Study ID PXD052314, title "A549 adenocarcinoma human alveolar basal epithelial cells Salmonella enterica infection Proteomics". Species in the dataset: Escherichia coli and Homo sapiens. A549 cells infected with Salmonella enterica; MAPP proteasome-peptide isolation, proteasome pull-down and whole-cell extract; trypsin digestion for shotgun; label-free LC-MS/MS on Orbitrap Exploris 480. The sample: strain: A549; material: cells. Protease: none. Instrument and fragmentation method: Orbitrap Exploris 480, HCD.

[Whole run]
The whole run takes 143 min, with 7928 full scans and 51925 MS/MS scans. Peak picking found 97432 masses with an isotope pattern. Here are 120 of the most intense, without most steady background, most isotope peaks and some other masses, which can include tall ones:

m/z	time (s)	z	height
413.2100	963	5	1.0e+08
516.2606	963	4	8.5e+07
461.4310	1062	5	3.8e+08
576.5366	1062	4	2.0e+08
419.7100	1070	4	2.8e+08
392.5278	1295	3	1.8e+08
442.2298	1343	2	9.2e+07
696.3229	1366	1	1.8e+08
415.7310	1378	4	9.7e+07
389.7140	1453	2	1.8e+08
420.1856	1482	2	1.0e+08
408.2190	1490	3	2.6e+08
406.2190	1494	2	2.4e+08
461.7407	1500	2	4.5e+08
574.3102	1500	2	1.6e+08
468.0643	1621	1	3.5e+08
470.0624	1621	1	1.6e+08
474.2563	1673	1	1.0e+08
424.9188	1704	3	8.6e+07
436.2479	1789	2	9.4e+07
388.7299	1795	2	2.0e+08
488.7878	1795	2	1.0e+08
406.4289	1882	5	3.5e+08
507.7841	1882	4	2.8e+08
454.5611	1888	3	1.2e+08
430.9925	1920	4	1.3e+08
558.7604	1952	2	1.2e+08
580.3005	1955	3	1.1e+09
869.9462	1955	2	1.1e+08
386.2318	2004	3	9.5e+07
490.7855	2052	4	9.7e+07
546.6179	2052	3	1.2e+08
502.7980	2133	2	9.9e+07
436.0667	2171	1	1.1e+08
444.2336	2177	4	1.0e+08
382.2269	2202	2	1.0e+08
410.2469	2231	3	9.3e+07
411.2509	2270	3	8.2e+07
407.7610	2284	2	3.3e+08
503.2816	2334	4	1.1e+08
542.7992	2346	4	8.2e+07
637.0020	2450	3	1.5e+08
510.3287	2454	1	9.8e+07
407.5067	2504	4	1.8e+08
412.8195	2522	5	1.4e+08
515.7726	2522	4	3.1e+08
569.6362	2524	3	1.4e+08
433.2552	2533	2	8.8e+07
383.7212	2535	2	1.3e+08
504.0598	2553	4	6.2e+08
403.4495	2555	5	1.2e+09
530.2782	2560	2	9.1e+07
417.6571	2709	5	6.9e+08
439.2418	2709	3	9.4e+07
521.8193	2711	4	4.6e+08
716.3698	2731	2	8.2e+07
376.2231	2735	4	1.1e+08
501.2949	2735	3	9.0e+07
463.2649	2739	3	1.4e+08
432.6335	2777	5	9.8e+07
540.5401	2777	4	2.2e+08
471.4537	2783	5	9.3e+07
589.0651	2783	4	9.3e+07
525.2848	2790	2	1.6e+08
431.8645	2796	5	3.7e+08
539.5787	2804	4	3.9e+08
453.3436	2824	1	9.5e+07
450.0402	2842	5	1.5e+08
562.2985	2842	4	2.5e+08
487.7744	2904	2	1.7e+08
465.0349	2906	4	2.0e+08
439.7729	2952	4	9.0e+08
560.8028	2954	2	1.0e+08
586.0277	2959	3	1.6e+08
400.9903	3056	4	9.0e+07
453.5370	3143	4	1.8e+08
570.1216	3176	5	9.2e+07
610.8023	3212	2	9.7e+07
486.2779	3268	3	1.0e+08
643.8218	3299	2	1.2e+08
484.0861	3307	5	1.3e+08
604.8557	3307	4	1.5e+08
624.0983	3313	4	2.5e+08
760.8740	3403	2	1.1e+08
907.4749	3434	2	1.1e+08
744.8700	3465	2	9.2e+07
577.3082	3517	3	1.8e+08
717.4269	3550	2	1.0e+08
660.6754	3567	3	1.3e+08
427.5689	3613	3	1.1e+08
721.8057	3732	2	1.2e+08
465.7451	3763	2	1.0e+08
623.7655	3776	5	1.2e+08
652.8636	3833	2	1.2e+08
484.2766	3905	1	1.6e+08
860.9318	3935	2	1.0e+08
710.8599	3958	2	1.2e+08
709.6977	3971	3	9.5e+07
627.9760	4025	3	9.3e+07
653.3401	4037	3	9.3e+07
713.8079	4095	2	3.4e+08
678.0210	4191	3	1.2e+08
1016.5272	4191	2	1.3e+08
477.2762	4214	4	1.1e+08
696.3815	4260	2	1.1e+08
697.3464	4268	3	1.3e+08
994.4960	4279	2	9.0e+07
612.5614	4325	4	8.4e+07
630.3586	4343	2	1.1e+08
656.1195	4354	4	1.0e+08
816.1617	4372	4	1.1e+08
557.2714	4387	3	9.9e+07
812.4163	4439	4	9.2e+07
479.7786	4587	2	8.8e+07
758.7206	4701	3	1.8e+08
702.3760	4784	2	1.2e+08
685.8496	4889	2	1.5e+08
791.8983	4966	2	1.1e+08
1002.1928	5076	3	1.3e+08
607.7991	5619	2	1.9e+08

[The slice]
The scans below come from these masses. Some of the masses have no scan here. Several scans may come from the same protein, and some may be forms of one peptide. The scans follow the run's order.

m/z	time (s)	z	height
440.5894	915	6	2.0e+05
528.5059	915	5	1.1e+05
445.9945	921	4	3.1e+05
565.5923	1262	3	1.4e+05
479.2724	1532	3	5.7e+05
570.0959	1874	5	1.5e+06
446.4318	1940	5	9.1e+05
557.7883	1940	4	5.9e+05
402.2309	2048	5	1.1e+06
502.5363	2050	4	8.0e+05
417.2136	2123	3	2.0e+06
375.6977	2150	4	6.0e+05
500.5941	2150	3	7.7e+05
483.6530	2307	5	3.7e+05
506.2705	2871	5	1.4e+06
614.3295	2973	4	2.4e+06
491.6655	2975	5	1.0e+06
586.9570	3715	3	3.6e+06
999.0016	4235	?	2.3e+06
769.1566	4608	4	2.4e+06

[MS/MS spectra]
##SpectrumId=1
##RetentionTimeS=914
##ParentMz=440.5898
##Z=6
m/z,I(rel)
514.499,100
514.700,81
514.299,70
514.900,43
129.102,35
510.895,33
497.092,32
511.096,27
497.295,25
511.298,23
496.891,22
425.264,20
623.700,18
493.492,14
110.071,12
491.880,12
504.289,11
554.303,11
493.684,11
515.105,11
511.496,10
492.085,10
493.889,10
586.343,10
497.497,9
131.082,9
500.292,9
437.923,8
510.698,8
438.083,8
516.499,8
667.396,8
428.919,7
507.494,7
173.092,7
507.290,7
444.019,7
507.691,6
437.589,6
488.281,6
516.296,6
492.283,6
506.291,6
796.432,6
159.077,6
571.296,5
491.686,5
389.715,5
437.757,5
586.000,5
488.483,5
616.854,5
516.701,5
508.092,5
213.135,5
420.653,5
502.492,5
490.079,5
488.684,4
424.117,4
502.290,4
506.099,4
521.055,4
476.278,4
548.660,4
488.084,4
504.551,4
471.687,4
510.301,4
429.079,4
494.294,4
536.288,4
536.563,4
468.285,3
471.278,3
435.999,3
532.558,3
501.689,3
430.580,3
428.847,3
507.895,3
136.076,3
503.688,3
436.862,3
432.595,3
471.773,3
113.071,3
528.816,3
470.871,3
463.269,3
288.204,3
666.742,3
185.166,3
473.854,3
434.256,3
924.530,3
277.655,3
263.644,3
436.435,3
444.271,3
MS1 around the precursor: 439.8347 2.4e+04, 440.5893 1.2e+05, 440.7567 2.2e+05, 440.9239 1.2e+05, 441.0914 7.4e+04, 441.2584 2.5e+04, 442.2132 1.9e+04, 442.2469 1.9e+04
Best hit: ASQRQAKIQRYKQKKELEHRL
Estimated confidence: 90%
Peak identities:
110.071 → imm. H
131.082 → a2
136.076 → imm. Y
159.077 → b2
213.135 → y3^2
277.655 → y4^2
288.204 → y2
389.715 → y6-H2O^2
425.264 → y3
437.589 → p-H2O^6
437.757 → p-NH3^6
437.923 → p-NH3^6 isotope
506.291 → b9^2
536.288 → y4-H2O
554.303 → y4
571.296 → b5
586.000 → y13^3
623.700 → y14^3
667.396 → y5
796.432 → y6
924.530 → y7

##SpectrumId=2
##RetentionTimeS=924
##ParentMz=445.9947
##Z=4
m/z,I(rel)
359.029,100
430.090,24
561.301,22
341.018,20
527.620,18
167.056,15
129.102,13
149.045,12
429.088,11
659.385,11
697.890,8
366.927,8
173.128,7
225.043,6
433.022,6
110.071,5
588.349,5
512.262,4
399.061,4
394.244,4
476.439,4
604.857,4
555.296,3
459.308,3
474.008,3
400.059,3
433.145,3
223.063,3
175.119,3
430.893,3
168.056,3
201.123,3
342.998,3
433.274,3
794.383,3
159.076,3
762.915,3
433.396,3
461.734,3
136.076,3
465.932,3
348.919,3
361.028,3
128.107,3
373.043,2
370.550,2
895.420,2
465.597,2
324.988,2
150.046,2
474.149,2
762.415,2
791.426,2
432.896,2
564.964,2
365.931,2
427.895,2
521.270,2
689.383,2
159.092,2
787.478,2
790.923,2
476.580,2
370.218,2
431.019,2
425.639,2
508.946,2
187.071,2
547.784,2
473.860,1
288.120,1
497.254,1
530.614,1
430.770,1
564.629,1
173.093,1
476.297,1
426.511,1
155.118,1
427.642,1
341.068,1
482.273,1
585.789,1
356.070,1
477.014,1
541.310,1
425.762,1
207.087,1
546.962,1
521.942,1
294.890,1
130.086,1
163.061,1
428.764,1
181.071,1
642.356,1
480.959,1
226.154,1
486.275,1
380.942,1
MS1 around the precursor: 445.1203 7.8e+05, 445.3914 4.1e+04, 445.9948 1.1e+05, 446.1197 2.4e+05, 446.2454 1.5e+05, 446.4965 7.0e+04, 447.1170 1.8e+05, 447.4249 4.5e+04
Best hit: VTGEWGRAHKAEGKVR
Estimated confidence: 99%
Peak identities:
110.071 → imm. H
159.092 → imm. W
173.128 → a2
175.119 → y1
201.123 → b2
288.120 → int(TGE)
394.244 → y7^2
459.308 → y4
465.597 → y12^3
465.932 → y12^3 isotope
527.620 → y14^3
561.301 → y15^3
588.349 → y5
604.857 → y11^2
642.356 → y6-NH3
659.385 → y6
689.383 → y12-NH3^2
697.890 → y12^2
762.415 → y13^2
762.915 → y13^2 isotope
787.478 → y7
790.923 → y14^2
791.426 → y14^2 isotope

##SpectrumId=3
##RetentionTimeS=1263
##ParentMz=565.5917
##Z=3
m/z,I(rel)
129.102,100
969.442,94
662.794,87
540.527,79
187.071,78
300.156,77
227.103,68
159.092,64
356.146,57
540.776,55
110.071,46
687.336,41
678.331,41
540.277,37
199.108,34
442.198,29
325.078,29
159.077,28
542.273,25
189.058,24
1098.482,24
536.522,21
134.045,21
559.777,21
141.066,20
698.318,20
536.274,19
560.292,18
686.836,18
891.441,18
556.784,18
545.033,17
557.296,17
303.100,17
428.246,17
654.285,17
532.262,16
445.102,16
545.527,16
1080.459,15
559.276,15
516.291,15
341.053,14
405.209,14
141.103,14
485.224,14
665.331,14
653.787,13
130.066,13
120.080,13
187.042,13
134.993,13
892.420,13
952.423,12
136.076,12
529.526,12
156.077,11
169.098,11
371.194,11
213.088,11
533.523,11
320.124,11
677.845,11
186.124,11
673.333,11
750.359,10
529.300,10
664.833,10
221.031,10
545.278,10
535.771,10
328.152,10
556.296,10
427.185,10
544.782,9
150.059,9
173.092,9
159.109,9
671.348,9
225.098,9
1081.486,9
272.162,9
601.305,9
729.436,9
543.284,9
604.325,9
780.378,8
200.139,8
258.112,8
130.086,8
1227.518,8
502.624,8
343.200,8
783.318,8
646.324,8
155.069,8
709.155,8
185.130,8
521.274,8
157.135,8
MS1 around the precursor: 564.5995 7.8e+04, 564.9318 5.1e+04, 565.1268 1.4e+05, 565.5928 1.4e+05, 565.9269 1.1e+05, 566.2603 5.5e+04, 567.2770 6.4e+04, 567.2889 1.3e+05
Best hit: GELAPEEPSQDHGKNS
Estimated confidence: 99%
Peak identities:
110.071 → imm. H
159.077 → a2
187.071 → b2
272.162 → a3
300.156 → b3
343.200 → a4
356.146 → int(PEE)
371.194 → b4
405.209 → y4
427.185 → int(APEE)
442.198 → int(EPSQ)
485.224 → y9^2
542.273 → y5
653.787 → y12-H2O^2
654.285 → y12-NH3^2
662.794 → y12^2
698.318 → y13^2
952.423 → y9-NH3
969.442 → y9
1098.482 → y10
1227.518 → y11

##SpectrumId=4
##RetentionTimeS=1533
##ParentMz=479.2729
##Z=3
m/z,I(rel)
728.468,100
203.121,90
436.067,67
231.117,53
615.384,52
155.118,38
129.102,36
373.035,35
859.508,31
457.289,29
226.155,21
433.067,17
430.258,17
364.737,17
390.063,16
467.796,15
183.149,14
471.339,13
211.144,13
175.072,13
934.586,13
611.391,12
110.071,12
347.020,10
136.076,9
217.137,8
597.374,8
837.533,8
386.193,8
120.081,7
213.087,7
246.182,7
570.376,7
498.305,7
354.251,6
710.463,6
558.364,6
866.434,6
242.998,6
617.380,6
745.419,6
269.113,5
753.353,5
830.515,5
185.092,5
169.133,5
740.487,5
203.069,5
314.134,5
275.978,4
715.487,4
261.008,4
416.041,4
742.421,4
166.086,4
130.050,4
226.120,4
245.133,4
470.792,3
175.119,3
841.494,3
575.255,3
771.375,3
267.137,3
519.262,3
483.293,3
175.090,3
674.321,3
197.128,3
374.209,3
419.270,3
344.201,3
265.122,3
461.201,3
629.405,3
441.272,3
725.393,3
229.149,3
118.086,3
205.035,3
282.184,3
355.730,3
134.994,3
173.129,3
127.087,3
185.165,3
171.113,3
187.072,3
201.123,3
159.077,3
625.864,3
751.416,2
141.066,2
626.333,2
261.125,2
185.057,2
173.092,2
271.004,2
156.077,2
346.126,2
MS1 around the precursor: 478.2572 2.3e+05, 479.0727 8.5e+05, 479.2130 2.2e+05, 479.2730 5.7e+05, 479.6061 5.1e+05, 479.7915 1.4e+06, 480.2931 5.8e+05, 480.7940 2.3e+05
Best hit: DSGNKPPGLLPRKG
Estimated confidence: 90%
Peak identities:
175.072 → a2
185.057 → b2-H2O
203.069 → b2
229.149 → y4^2
419.270 → y8^2
457.289 → y4
467.796 → y9^2
570.376 → y5
617.380 → y12^2
740.487 → y7
753.353 → b8
837.533 → y8
866.434 → b9
934.586 → y9

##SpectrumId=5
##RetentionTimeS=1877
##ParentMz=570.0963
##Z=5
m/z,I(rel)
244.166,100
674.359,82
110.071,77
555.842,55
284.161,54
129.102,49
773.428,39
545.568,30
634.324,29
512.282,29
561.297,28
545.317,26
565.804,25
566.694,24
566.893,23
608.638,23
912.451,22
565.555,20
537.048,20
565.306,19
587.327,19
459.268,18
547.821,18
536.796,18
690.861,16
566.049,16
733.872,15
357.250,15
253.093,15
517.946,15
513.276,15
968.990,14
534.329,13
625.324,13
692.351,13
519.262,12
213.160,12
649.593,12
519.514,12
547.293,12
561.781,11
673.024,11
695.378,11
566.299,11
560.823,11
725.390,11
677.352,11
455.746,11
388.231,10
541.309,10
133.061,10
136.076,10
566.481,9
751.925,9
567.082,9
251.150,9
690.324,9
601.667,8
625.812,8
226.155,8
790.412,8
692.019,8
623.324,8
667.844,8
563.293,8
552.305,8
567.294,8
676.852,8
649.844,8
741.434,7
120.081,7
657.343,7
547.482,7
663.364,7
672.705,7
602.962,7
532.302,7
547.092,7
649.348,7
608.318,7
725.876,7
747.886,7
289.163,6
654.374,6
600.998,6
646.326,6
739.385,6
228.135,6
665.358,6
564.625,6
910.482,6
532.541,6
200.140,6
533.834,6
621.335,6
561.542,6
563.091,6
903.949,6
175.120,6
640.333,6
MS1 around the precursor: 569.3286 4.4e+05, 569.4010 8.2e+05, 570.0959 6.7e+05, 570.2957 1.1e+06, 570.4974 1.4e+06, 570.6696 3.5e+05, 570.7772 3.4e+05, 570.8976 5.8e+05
Best hit: DHLRKEEQKSTNIEDLHVSQAVNR
Estimated confidence: 99%
Peak identities:
110.071 → imm. H
175.120 → y1
253.093 → b2
289.163 → y2
388.231 → y3
455.746 → y8^2
459.268 → y4
512.282 → y9^2
547.092 → y23^5
547.293 → y23^5 isotope
561.297 → y10-NH3^2
566.694 → p-NH3^5
566.893 → p-NH3^5 isotope
587.327 → y5
608.638 → b15^3
625.324 → y11-H2O^2
625.812 → y11-NH3^2
634.324 → y11^2
646.326 → b16^3
667.844 → b11-H2O^2
674.359 → y6
676.852 → b11^2
677.352 → b11^2 isotope
690.861 → y12^2
692.019 → b17^3
692.351 → b17^3 isotope
733.872 → b12^2
739.385 → y13-NH3^2
747.886 → y13^2
773.428 → y7
790.412 → b13^2
903.949 → b15-NH3^2
910.482 → y8
912.451 → b15^2
968.990 → b16^2

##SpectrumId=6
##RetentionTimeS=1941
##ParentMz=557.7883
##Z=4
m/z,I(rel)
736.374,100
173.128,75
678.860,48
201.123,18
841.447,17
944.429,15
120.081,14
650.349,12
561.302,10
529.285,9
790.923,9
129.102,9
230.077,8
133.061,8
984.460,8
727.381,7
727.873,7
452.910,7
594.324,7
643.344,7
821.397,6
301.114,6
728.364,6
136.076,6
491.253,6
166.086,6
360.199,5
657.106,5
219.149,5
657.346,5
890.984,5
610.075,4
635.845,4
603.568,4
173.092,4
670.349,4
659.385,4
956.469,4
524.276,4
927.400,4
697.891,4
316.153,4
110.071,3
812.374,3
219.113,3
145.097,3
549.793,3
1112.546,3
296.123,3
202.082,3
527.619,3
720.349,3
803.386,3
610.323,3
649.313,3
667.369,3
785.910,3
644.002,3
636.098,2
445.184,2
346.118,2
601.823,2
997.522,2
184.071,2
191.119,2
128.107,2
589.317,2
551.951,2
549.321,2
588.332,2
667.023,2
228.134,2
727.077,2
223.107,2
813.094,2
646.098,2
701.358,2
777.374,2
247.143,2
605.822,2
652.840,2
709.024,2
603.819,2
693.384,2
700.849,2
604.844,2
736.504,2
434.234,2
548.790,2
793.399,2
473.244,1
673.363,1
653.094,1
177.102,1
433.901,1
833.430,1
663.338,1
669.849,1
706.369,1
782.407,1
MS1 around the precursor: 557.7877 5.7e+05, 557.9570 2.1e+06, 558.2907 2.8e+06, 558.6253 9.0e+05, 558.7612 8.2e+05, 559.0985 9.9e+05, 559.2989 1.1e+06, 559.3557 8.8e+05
Against scan 2, this peptide measures about 447.17 Da heavier. Shared peaks include scan 2's y6, y12^2, y14^2, y14^3 and y15^3.
Best hit: NDAFVTGEWGRAHKAEGKVR
Estimated confidence: 90%
Peak identities:
110.071 → imm. H
120.081 → imm. F
202.082 → a2
230.077 → b2
301.114 → b3
527.619 → y14^3
561.302 → y15^3
594.324 → y16^3
643.344 → y17^3
659.385 → y6
667.023 → y18^3
697.891 → y12^2
782.407 → y14-NH3^2
790.923 → y14^2
841.447 → y15^2
890.984 → y16^2
Probably co-isolated: ATPRYMTYN (2+, m/z 558.76): y1 133.061, b2 173.092, y2 296.123, b6 720.349, b7 821.397, y7 944.429, b8 984.460

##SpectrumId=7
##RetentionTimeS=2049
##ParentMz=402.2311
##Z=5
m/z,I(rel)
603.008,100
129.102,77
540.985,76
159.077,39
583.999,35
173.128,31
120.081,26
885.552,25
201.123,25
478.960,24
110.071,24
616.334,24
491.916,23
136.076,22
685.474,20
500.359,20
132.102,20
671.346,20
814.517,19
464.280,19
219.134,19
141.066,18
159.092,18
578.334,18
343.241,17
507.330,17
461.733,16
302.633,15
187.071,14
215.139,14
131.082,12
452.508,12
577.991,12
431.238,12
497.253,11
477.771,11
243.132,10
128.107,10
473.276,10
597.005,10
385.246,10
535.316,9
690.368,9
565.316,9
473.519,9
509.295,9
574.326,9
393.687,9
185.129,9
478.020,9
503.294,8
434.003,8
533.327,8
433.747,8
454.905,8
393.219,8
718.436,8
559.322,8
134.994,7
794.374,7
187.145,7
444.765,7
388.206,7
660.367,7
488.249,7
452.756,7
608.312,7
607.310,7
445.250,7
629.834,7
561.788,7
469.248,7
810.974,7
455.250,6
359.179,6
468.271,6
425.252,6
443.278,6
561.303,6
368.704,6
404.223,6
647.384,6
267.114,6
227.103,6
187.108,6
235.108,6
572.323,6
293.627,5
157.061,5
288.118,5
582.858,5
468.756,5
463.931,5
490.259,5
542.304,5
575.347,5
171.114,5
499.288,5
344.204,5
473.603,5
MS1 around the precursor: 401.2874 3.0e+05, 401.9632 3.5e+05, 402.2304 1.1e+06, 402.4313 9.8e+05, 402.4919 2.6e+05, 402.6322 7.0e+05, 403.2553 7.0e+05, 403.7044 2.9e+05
Against scan 2, the neutral mass is about 226.17 Da heavier. The peaks in common include that scan's b2. Moved by the same mass, divided by the ion's charge: that scan's y4 to 685.474 (y6 here), y5 to 814.517 (y7 here), y6 to 885.552 (y8 here), y7^2 to 507.330 (y9^2 here), y12^2 to 810.974 (y14^2 here).
Best hit: VTGEWGRAHKAEGKVRLL
Estimated confidence: 99%
Peak identities:
110.071 → imm. H
132.102 → y1
159.092 → imm. W
173.128 → a2
201.123 → b2
288.118 → int(TGE)
343.241 → y6^2
443.278 → y8^2
478.960 → y13^3
500.359 → y4
507.330 → y9^2
540.985 → y14^3
561.788 → b10^2
583.999 → y15^3
603.008 → y16^3
685.474 → y6
810.974 → y14^2
814.517 → y7
885.552 → y8

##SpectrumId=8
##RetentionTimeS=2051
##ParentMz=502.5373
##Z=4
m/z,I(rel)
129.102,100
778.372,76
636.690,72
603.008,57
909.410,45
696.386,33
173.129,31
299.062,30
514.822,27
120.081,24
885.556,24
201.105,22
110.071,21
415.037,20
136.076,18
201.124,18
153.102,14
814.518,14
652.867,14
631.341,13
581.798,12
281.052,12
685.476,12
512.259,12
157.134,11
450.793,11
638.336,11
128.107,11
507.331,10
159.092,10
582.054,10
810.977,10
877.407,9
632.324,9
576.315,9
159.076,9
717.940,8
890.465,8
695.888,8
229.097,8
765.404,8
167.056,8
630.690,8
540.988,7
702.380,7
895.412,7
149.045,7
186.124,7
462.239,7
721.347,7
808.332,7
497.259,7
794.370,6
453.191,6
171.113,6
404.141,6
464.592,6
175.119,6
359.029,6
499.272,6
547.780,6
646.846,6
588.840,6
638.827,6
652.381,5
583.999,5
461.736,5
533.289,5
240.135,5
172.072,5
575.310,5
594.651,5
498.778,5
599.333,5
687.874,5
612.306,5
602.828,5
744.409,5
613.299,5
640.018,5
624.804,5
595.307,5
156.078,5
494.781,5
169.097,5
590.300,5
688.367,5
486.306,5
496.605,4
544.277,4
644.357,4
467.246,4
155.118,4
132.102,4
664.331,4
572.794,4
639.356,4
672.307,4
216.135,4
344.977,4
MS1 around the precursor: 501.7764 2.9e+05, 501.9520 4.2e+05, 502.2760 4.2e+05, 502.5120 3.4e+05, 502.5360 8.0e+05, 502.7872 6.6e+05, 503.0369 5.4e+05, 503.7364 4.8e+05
Same neutral mass as scan 7, at another charge and at about the same time. Recurring here: scan 7's y6, y7, y8, y9^2, y14^2, y14^3, y15^3 and y16^3.
Best hit: VTGEWGRAHKAEGKVRLL
Estimated confidence: 99%
Peak identities:
110.071 → imm. H
132.102 → y1
159.092 → imm. W
173.129 → a2
201.124 → b2
240.135 → b3-H2O
507.331 → y9^2
540.988 → y14^3
583.999 → y15^3
603.008 → y16^3
636.690 → y17^3
685.476 → y6
717.940 → y13^2
810.977 → y14^2
814.518 → y7
885.556 → y8

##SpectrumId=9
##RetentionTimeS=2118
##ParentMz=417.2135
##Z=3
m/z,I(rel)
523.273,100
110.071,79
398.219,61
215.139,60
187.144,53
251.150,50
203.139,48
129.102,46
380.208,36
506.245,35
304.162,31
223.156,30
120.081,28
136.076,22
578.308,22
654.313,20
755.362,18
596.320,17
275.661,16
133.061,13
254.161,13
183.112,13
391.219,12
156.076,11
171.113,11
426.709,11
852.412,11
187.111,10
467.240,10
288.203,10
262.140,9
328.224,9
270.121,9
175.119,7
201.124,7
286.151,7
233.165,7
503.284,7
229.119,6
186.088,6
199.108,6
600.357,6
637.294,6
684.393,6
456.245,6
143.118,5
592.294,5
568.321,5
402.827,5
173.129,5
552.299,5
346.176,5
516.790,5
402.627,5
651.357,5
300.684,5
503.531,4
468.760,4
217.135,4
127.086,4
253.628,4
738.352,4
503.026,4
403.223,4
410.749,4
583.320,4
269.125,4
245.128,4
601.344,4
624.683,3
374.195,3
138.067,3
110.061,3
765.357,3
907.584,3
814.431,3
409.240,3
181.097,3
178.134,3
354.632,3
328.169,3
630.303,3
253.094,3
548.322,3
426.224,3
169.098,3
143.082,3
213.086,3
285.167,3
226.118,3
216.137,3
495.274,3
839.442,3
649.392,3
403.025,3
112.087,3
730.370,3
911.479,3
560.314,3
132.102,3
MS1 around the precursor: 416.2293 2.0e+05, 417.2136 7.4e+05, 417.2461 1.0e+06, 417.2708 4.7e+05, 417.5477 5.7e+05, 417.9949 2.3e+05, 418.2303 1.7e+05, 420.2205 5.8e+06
Best hit: HLFPTMPRHN
Estimated confidence: 99%
Peak identities:
110.071 → imm. H
112.087 → imm. R-NH3
120.081 → imm. F
133.061 → y1
171.113 → int(PT-CO)
181.097 → int(PT-H2O)
199.108 → int(PT)
217.135 → int(FP-CO)
223.156 → a2
245.128 → int(FP)
251.150 → b2
253.094 → y2-NH3
253.628 → y4-NH3^2
254.161 → int(PR)
262.140 → y4^2
270.121 → y2
346.176 → int(FPT)
380.208 → b3-H2O
391.219 → int(PRH)
398.219 → b3
426.224 → y3
426.709 → y7^2
495.274 → b4
506.245 → y4-NH3
523.273 → y4
568.321 → a5
578.308 → b5-H2O
596.320 → b5
637.294 → y5-NH3
654.313 → y5
755.362 → y6
852.412 → y7

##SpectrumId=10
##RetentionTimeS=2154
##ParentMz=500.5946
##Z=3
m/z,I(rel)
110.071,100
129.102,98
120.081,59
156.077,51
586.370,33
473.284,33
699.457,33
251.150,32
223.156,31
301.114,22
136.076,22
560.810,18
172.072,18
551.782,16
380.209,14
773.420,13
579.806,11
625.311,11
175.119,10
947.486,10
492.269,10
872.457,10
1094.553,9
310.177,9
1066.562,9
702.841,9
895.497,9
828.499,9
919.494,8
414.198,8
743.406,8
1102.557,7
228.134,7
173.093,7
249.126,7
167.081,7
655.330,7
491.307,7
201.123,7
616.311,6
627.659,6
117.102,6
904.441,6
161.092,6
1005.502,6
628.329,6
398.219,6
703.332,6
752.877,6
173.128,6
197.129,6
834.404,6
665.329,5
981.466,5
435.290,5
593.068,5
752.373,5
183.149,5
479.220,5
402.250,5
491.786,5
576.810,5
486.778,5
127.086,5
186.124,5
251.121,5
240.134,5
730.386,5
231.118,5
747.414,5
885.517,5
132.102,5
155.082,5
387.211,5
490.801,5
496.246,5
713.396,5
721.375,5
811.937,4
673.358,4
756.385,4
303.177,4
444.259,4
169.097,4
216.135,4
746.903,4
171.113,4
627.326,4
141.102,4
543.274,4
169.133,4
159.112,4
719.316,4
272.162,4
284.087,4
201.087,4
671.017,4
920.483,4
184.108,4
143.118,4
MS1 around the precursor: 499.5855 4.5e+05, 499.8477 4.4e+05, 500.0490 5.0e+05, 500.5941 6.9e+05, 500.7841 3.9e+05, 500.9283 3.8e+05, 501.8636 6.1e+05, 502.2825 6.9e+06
Compared with scan 9, the neutral mass is about 250.14 Da heavier. Shared peaks include scan 9's b2 and b3. Moved by the same mass, divided by the ion's charge: that scan's y4 to 773.420 (y6 here), y4^2 to 387.211 (y6^2 here), y6 to 1005.502 (y8 here), y7 to 1102.557 (y9 here), y7^2 to 551.782 (y9^2 here).
Best hit: HLFPTMPRHNLH
Estimated confidence: 99%
Peak identities:
110.071 → imm. H
120.081 → imm. F
156.077 → y1
223.156 → a2
251.150 → b2
380.209 → b3-H2O
387.211 → y6^2
398.219 → b3
543.274 → y9-NH3^2
551.782 → y9^2
616.311 → b10^2
625.311 → y10^2
756.385 → y6-NH3
773.420 → y6
1005.502 → y8
1102.557 → y9

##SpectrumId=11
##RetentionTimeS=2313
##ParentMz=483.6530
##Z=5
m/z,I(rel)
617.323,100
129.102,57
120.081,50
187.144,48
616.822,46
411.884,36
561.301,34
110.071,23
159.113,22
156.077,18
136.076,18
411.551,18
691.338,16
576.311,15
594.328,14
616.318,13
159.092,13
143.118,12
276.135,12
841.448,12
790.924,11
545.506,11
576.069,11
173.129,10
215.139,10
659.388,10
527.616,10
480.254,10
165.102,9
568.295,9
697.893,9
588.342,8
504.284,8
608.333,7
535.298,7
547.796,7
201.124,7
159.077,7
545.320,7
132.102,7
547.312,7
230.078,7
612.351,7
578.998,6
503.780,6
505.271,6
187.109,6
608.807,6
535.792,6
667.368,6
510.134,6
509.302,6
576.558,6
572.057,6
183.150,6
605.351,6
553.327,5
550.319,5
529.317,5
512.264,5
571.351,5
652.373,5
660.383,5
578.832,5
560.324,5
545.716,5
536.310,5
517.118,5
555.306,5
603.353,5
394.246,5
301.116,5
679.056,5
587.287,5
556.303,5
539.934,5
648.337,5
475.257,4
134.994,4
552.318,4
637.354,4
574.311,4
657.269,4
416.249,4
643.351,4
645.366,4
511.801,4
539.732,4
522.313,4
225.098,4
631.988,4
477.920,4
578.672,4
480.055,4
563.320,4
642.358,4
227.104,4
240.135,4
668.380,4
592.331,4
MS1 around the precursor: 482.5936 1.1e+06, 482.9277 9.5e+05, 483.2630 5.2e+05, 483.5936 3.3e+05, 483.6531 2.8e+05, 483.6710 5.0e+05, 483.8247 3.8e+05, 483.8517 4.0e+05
Relative to scan 6, the neutral mass is about 186.10 Da heavier. The peaks in common include scan 6's y6, y12^2, y14^2, y14^3, y15^2, y15^3, y16^3 and y17^3.
Best hit: SVNDAFVTGEWGRAHKAEGKVR
Estimated confidence: 85%
Could also be: none of these - 15%
Peak identities:
110.071 → imm. H
120.081 → imm. F
159.092 → imm. W
159.113 → a2
187.109 → b2
301.116 → int(NDA)
394.246 → y7^2
480.055 → p-H2O^5
480.254 → p-NH3^5
527.616 → y14^3
561.301 → y15^3
588.342 → y5
594.328 → y16^3
642.358 → y6-NH3
643.351 → y17^3
659.388 → y6
697.893 → y12^2
790.924 → y14^2
841.448 → y15^2

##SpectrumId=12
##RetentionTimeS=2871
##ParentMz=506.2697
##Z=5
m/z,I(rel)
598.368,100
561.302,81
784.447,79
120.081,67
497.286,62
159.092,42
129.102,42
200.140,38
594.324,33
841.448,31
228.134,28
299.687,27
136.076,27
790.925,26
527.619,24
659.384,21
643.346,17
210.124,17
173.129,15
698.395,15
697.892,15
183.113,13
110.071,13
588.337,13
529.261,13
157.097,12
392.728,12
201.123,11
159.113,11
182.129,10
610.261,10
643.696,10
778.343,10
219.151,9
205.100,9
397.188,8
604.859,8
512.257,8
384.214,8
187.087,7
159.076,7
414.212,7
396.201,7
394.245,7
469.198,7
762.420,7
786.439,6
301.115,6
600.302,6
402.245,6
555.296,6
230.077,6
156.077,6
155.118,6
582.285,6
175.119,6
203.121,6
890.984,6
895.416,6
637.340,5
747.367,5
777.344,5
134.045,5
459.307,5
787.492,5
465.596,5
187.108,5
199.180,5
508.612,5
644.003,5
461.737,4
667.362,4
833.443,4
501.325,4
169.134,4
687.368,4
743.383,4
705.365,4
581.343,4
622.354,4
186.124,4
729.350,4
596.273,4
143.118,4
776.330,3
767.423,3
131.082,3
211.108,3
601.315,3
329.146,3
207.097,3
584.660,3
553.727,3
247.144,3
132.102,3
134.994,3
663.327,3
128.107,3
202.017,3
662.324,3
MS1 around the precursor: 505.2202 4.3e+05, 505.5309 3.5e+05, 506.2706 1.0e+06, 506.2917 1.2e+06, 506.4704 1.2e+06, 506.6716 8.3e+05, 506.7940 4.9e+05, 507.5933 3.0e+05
Against scan 11, the neutral mass is about 113.08 Da heavier. Recurring here: that scan's y7^2, y12^2, y14^2, y14^3, y15^2, y15^3, y16^3 and y17^3.
Best hit: LSVNDAFVTGEWGRAHKAEGKVR
Estimated confidence: 99%
Peak identities:
110.071 → imm. H
120.081 → imm. F
131.082 → int(TG-CO)
159.076 → int(TG)
159.092 → imm. W
159.113 → int(SV-CO)
173.129 → a2
175.119 → y1
183.113 → b2-H2O
186.124 → int(GK)
187.108 → int(SV)
200.140 → int(KA)
201.123 → b2
219.151 → int(FV-CO)
230.077 → int(ND)
247.144 → int(FV)
301.115 → int(NDA)
329.146 → int(VND)
394.245 → y7^2
459.307 → y4
465.596 → y12^3
508.612 → y13^3
527.619 → y14^3
529.261 → b5
561.302 → y15^3
582.285 → b6-H2O
594.324 → y16^3
600.302 → b6
604.859 → y11^2
643.346 → y17^3
659.384 → y6
697.892 → y12^2
698.395 → y12^2 isotope
705.365 → y19^3
729.350 → b7-H2O
743.383 → y20^3
747.367 → b7
762.420 → y13^2
790.925 → y14^2
841.448 → y15^2
890.984 → y16^2

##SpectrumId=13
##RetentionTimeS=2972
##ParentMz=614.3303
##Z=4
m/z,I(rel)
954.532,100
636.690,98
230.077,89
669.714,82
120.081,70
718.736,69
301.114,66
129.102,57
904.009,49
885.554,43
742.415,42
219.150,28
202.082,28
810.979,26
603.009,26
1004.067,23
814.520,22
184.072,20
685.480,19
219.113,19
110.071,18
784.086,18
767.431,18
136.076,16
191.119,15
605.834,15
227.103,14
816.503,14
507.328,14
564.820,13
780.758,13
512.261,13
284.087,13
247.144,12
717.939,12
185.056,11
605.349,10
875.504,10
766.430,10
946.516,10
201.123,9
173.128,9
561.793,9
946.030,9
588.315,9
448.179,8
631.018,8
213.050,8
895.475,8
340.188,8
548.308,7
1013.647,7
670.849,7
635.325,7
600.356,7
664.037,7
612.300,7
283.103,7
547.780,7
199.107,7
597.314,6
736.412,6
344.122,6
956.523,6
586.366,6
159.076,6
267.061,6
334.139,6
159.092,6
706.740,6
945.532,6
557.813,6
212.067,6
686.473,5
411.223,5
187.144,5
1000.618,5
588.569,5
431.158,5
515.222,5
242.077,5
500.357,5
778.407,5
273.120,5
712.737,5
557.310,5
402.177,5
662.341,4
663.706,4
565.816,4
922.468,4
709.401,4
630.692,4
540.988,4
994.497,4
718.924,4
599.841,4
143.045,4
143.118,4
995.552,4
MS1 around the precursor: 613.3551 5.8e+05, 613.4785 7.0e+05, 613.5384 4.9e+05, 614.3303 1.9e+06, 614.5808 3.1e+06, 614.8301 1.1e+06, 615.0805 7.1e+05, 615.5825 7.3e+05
Against scan 6, the neutral mass is about 226.17 Da heavier. Shared peaks include that scan's b2 and b3. Moved by the same mass, divided by the ion's charge: that scan's y6 to 885.554 (y8 here), y12^2 to 810.979 (y14^2 here), y14^2 to 904.009 (y16^2 here), y14^3 to 603.009 (y16^3 here), y15^2 to 954.532 (y17^2 here).
Best hit: NDAFVTGEWGRAHKAEGKVRLL
Estimated confidence: 99%
Peak identities:
110.071 → imm. H
120.081 → imm. F
159.076 → int(TG)
159.092 → imm. W
173.128 → int(VT-CO)
191.119 → int(AF-CO)
201.123 → int(VT)
202.082 → a2
212.067 → b2-H2O
213.050 → b2-NH3
219.113 → int(AF)
219.150 → int(FV-CO)
230.077 → b2
247.144 → int(FV)
273.120 → a3
283.103 → b3-H2O
284.087 → b3-NH3
301.114 → b3
334.139 → int(DAF)
431.158 → b4-NH3
448.179 → b4
500.357 → y4
507.328 → y9^2
540.988 → y14^3
603.009 → y16^3
636.690 → y17^3
669.714 → y18^3
685.480 → y6
717.939 → y13^2
718.736 → y19^3
742.415 → y20^3
780.758 → y21^3
810.979 → y14^2
814.520 → y7
875.504 → y15^2
885.554 → y8
904.009 → y16^2
945.532 → y17-H2O^2
946.030 → y17-H2O^2 isotope
954.532 → y17^2
995.552 → y18-NH3^2
1004.067 → y18^2
1013.647 → y9

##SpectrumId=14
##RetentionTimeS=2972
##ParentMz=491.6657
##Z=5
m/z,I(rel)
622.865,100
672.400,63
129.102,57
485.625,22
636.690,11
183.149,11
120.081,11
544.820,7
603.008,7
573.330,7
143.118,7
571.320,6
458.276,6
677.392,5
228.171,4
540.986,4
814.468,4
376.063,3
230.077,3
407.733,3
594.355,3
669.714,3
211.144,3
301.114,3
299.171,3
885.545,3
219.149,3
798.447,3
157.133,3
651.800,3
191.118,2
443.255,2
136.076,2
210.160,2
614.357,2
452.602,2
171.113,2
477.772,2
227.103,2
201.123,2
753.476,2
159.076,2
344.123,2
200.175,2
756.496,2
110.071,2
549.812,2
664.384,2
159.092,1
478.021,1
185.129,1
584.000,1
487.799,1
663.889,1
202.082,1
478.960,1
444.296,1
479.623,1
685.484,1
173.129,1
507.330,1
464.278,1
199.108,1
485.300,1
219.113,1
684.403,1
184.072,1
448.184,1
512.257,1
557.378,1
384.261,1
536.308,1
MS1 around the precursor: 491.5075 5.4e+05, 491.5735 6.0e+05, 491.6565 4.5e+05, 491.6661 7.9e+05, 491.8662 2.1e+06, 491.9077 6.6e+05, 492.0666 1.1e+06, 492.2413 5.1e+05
The same neutral mass as scan 13, in a different charge state and at about the same time. Recurring here: that scan's b3, b4, y8, y9^2, y14^3, y16^3, y17^3 and y18^3.
Best hit: NDAFVTGEWGRAHKAEGKVRLL
Estimated confidence: 90%
Peak identities:
110.071 → imm. H
120.081 → imm. F
159.092 → imm. W
202.082 → a2
230.077 → b2
301.114 → b3
384.261 → y3-NH3
448.184 → b4
478.960 → y13^3
507.330 → y9^2
540.986 → y14^3
584.000 → y15^3
603.008 → y16^3
636.690 → y17^3
669.714 → y18^3
885.545 → y8

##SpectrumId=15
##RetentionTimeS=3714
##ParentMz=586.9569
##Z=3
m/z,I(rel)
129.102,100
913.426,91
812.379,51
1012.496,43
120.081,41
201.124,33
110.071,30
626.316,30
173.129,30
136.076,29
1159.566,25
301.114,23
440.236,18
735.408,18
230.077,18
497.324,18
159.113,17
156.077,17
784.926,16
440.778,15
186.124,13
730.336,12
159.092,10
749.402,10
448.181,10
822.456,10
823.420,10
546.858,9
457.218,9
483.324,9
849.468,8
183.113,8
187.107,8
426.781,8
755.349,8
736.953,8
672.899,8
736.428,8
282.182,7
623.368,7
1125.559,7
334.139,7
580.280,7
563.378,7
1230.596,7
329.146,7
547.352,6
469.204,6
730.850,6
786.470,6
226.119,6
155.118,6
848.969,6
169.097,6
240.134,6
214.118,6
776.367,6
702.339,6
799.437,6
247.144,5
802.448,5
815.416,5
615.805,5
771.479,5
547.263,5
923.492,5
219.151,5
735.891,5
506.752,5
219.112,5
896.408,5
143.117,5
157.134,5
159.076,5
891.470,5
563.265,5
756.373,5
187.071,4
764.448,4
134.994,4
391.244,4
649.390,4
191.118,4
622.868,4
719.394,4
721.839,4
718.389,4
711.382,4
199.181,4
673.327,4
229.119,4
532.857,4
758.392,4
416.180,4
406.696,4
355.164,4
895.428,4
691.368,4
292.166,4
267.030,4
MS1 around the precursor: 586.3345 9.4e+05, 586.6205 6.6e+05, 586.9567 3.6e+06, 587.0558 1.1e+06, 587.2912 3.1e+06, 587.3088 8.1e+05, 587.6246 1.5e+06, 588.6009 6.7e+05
Against scan 12, this peptide measures about 768.46 Da lighter. Shared peaks include scan 12's b2. Shifted by that mass, divided by the ion's charge: that scan's y14^2 to 406.696 (y7^2 here), y15^2 to 457.218 (y8^2 here), y16^2 to 506.752 (y9^2 here).
Best hit: LSVNDAFVTGEWGRAH
Estimated confidence: 99%
Peak identities:
110.071 → imm. H
120.081 → imm. F
156.077 → y1
159.076 → int(TG)
159.092 → imm. W
159.113 → int(SV-CO)
169.097 → int(SV-H2O)
173.129 → a2
183.113 → b2-H2O
186.124 → int(VN-CO)
187.071 → int(DA)
187.107 → int(SV)
191.118 → int(AF-CO)
201.124 → b2
214.118 → int(VN)
219.112 → int(AF)
219.151 → int(FV-CO)
230.077 → int(ND)
247.144 → int(FV)
282.182 → b3-H2O
301.114 → int(NDA)
329.146 → int(VND)
334.139 → int(DAF)
406.696 → y7^2
416.180 → int(SVND)
440.236 → y4
448.181 → int(NDAF)
457.218 → y8^2
506.752 → y9^2
580.280 → y10^2
615.805 → y11^2
626.316 → y5
730.336 → y13^2
812.379 → y7
896.408 → y8-NH3
913.426 → y8
1012.496 → y9
1159.566 → y10
1230.596 → y11

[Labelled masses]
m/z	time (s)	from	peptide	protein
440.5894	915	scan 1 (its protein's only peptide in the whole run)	ASQRQAKIQRYKQKKELEHRL	IGBP1 (rests on one peptide)
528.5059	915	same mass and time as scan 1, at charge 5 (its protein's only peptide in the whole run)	ASQRQAKIQRYKQKKELEHRL	IGBP1 (rests on one peptide)
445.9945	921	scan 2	VTGEWGRAHKAEGKVR	PRDX5
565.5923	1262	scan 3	GELAPEEPSQDHGKNS	FADS2
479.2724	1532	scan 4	DSGNKPPGLLPRKG	GSTK1
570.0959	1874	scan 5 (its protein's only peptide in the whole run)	DHLRKEEQKSTNIEDLHVSQAVNR	CEP20 (rests on one peptide)
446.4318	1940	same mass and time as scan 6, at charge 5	NDAFVTGEWGRAHKAEGKVR	PRDX5
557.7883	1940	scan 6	NDAFVTGEWGRAHKAEGKVR	PRDX5
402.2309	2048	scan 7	VTGEWGRAHKAEGKVRLL	PRDX5
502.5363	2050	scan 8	VTGEWGRAHKAEGKVRLL	PRDX5
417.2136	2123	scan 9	HLFPTMPRHN	FADS2 (or a close relative)
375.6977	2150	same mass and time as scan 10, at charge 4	HLFPTMPRHNLH	FADS2
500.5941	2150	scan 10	HLFPTMPRHNLH	FADS2
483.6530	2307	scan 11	SVNDAFVTGEWGRAHKAEGKVR	PRDX5
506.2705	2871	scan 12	LSVNDAFVTGEWGRAHKAEGKVR	PRDX5
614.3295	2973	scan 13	NDAFVTGEWGRAHKAEGKVRLL	PRDX5
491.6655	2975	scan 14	NDAFVTGEWGRAHKAEGKVRLL	PRDX5
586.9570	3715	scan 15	LSVNDAFVTGEWGRAH	PRDX5
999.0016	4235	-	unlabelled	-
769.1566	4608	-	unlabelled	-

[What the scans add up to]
- Scans 2, 6, 7, 8, 11, 12, 13, 14 and 15: 7 peptides of Peroxiredoxin-5, mitochondrial (PRDX5, P30044). These scans cover residues 126-150 of its 214 residues.
- Scans 3, 9 and 10: 3 peptides of Acyl-CoA 6-desaturase (FADS2, O95864). These scans cover residues 92-107 and 386-397 of its 444 residues. 1 of the peptides could also come from a close relative.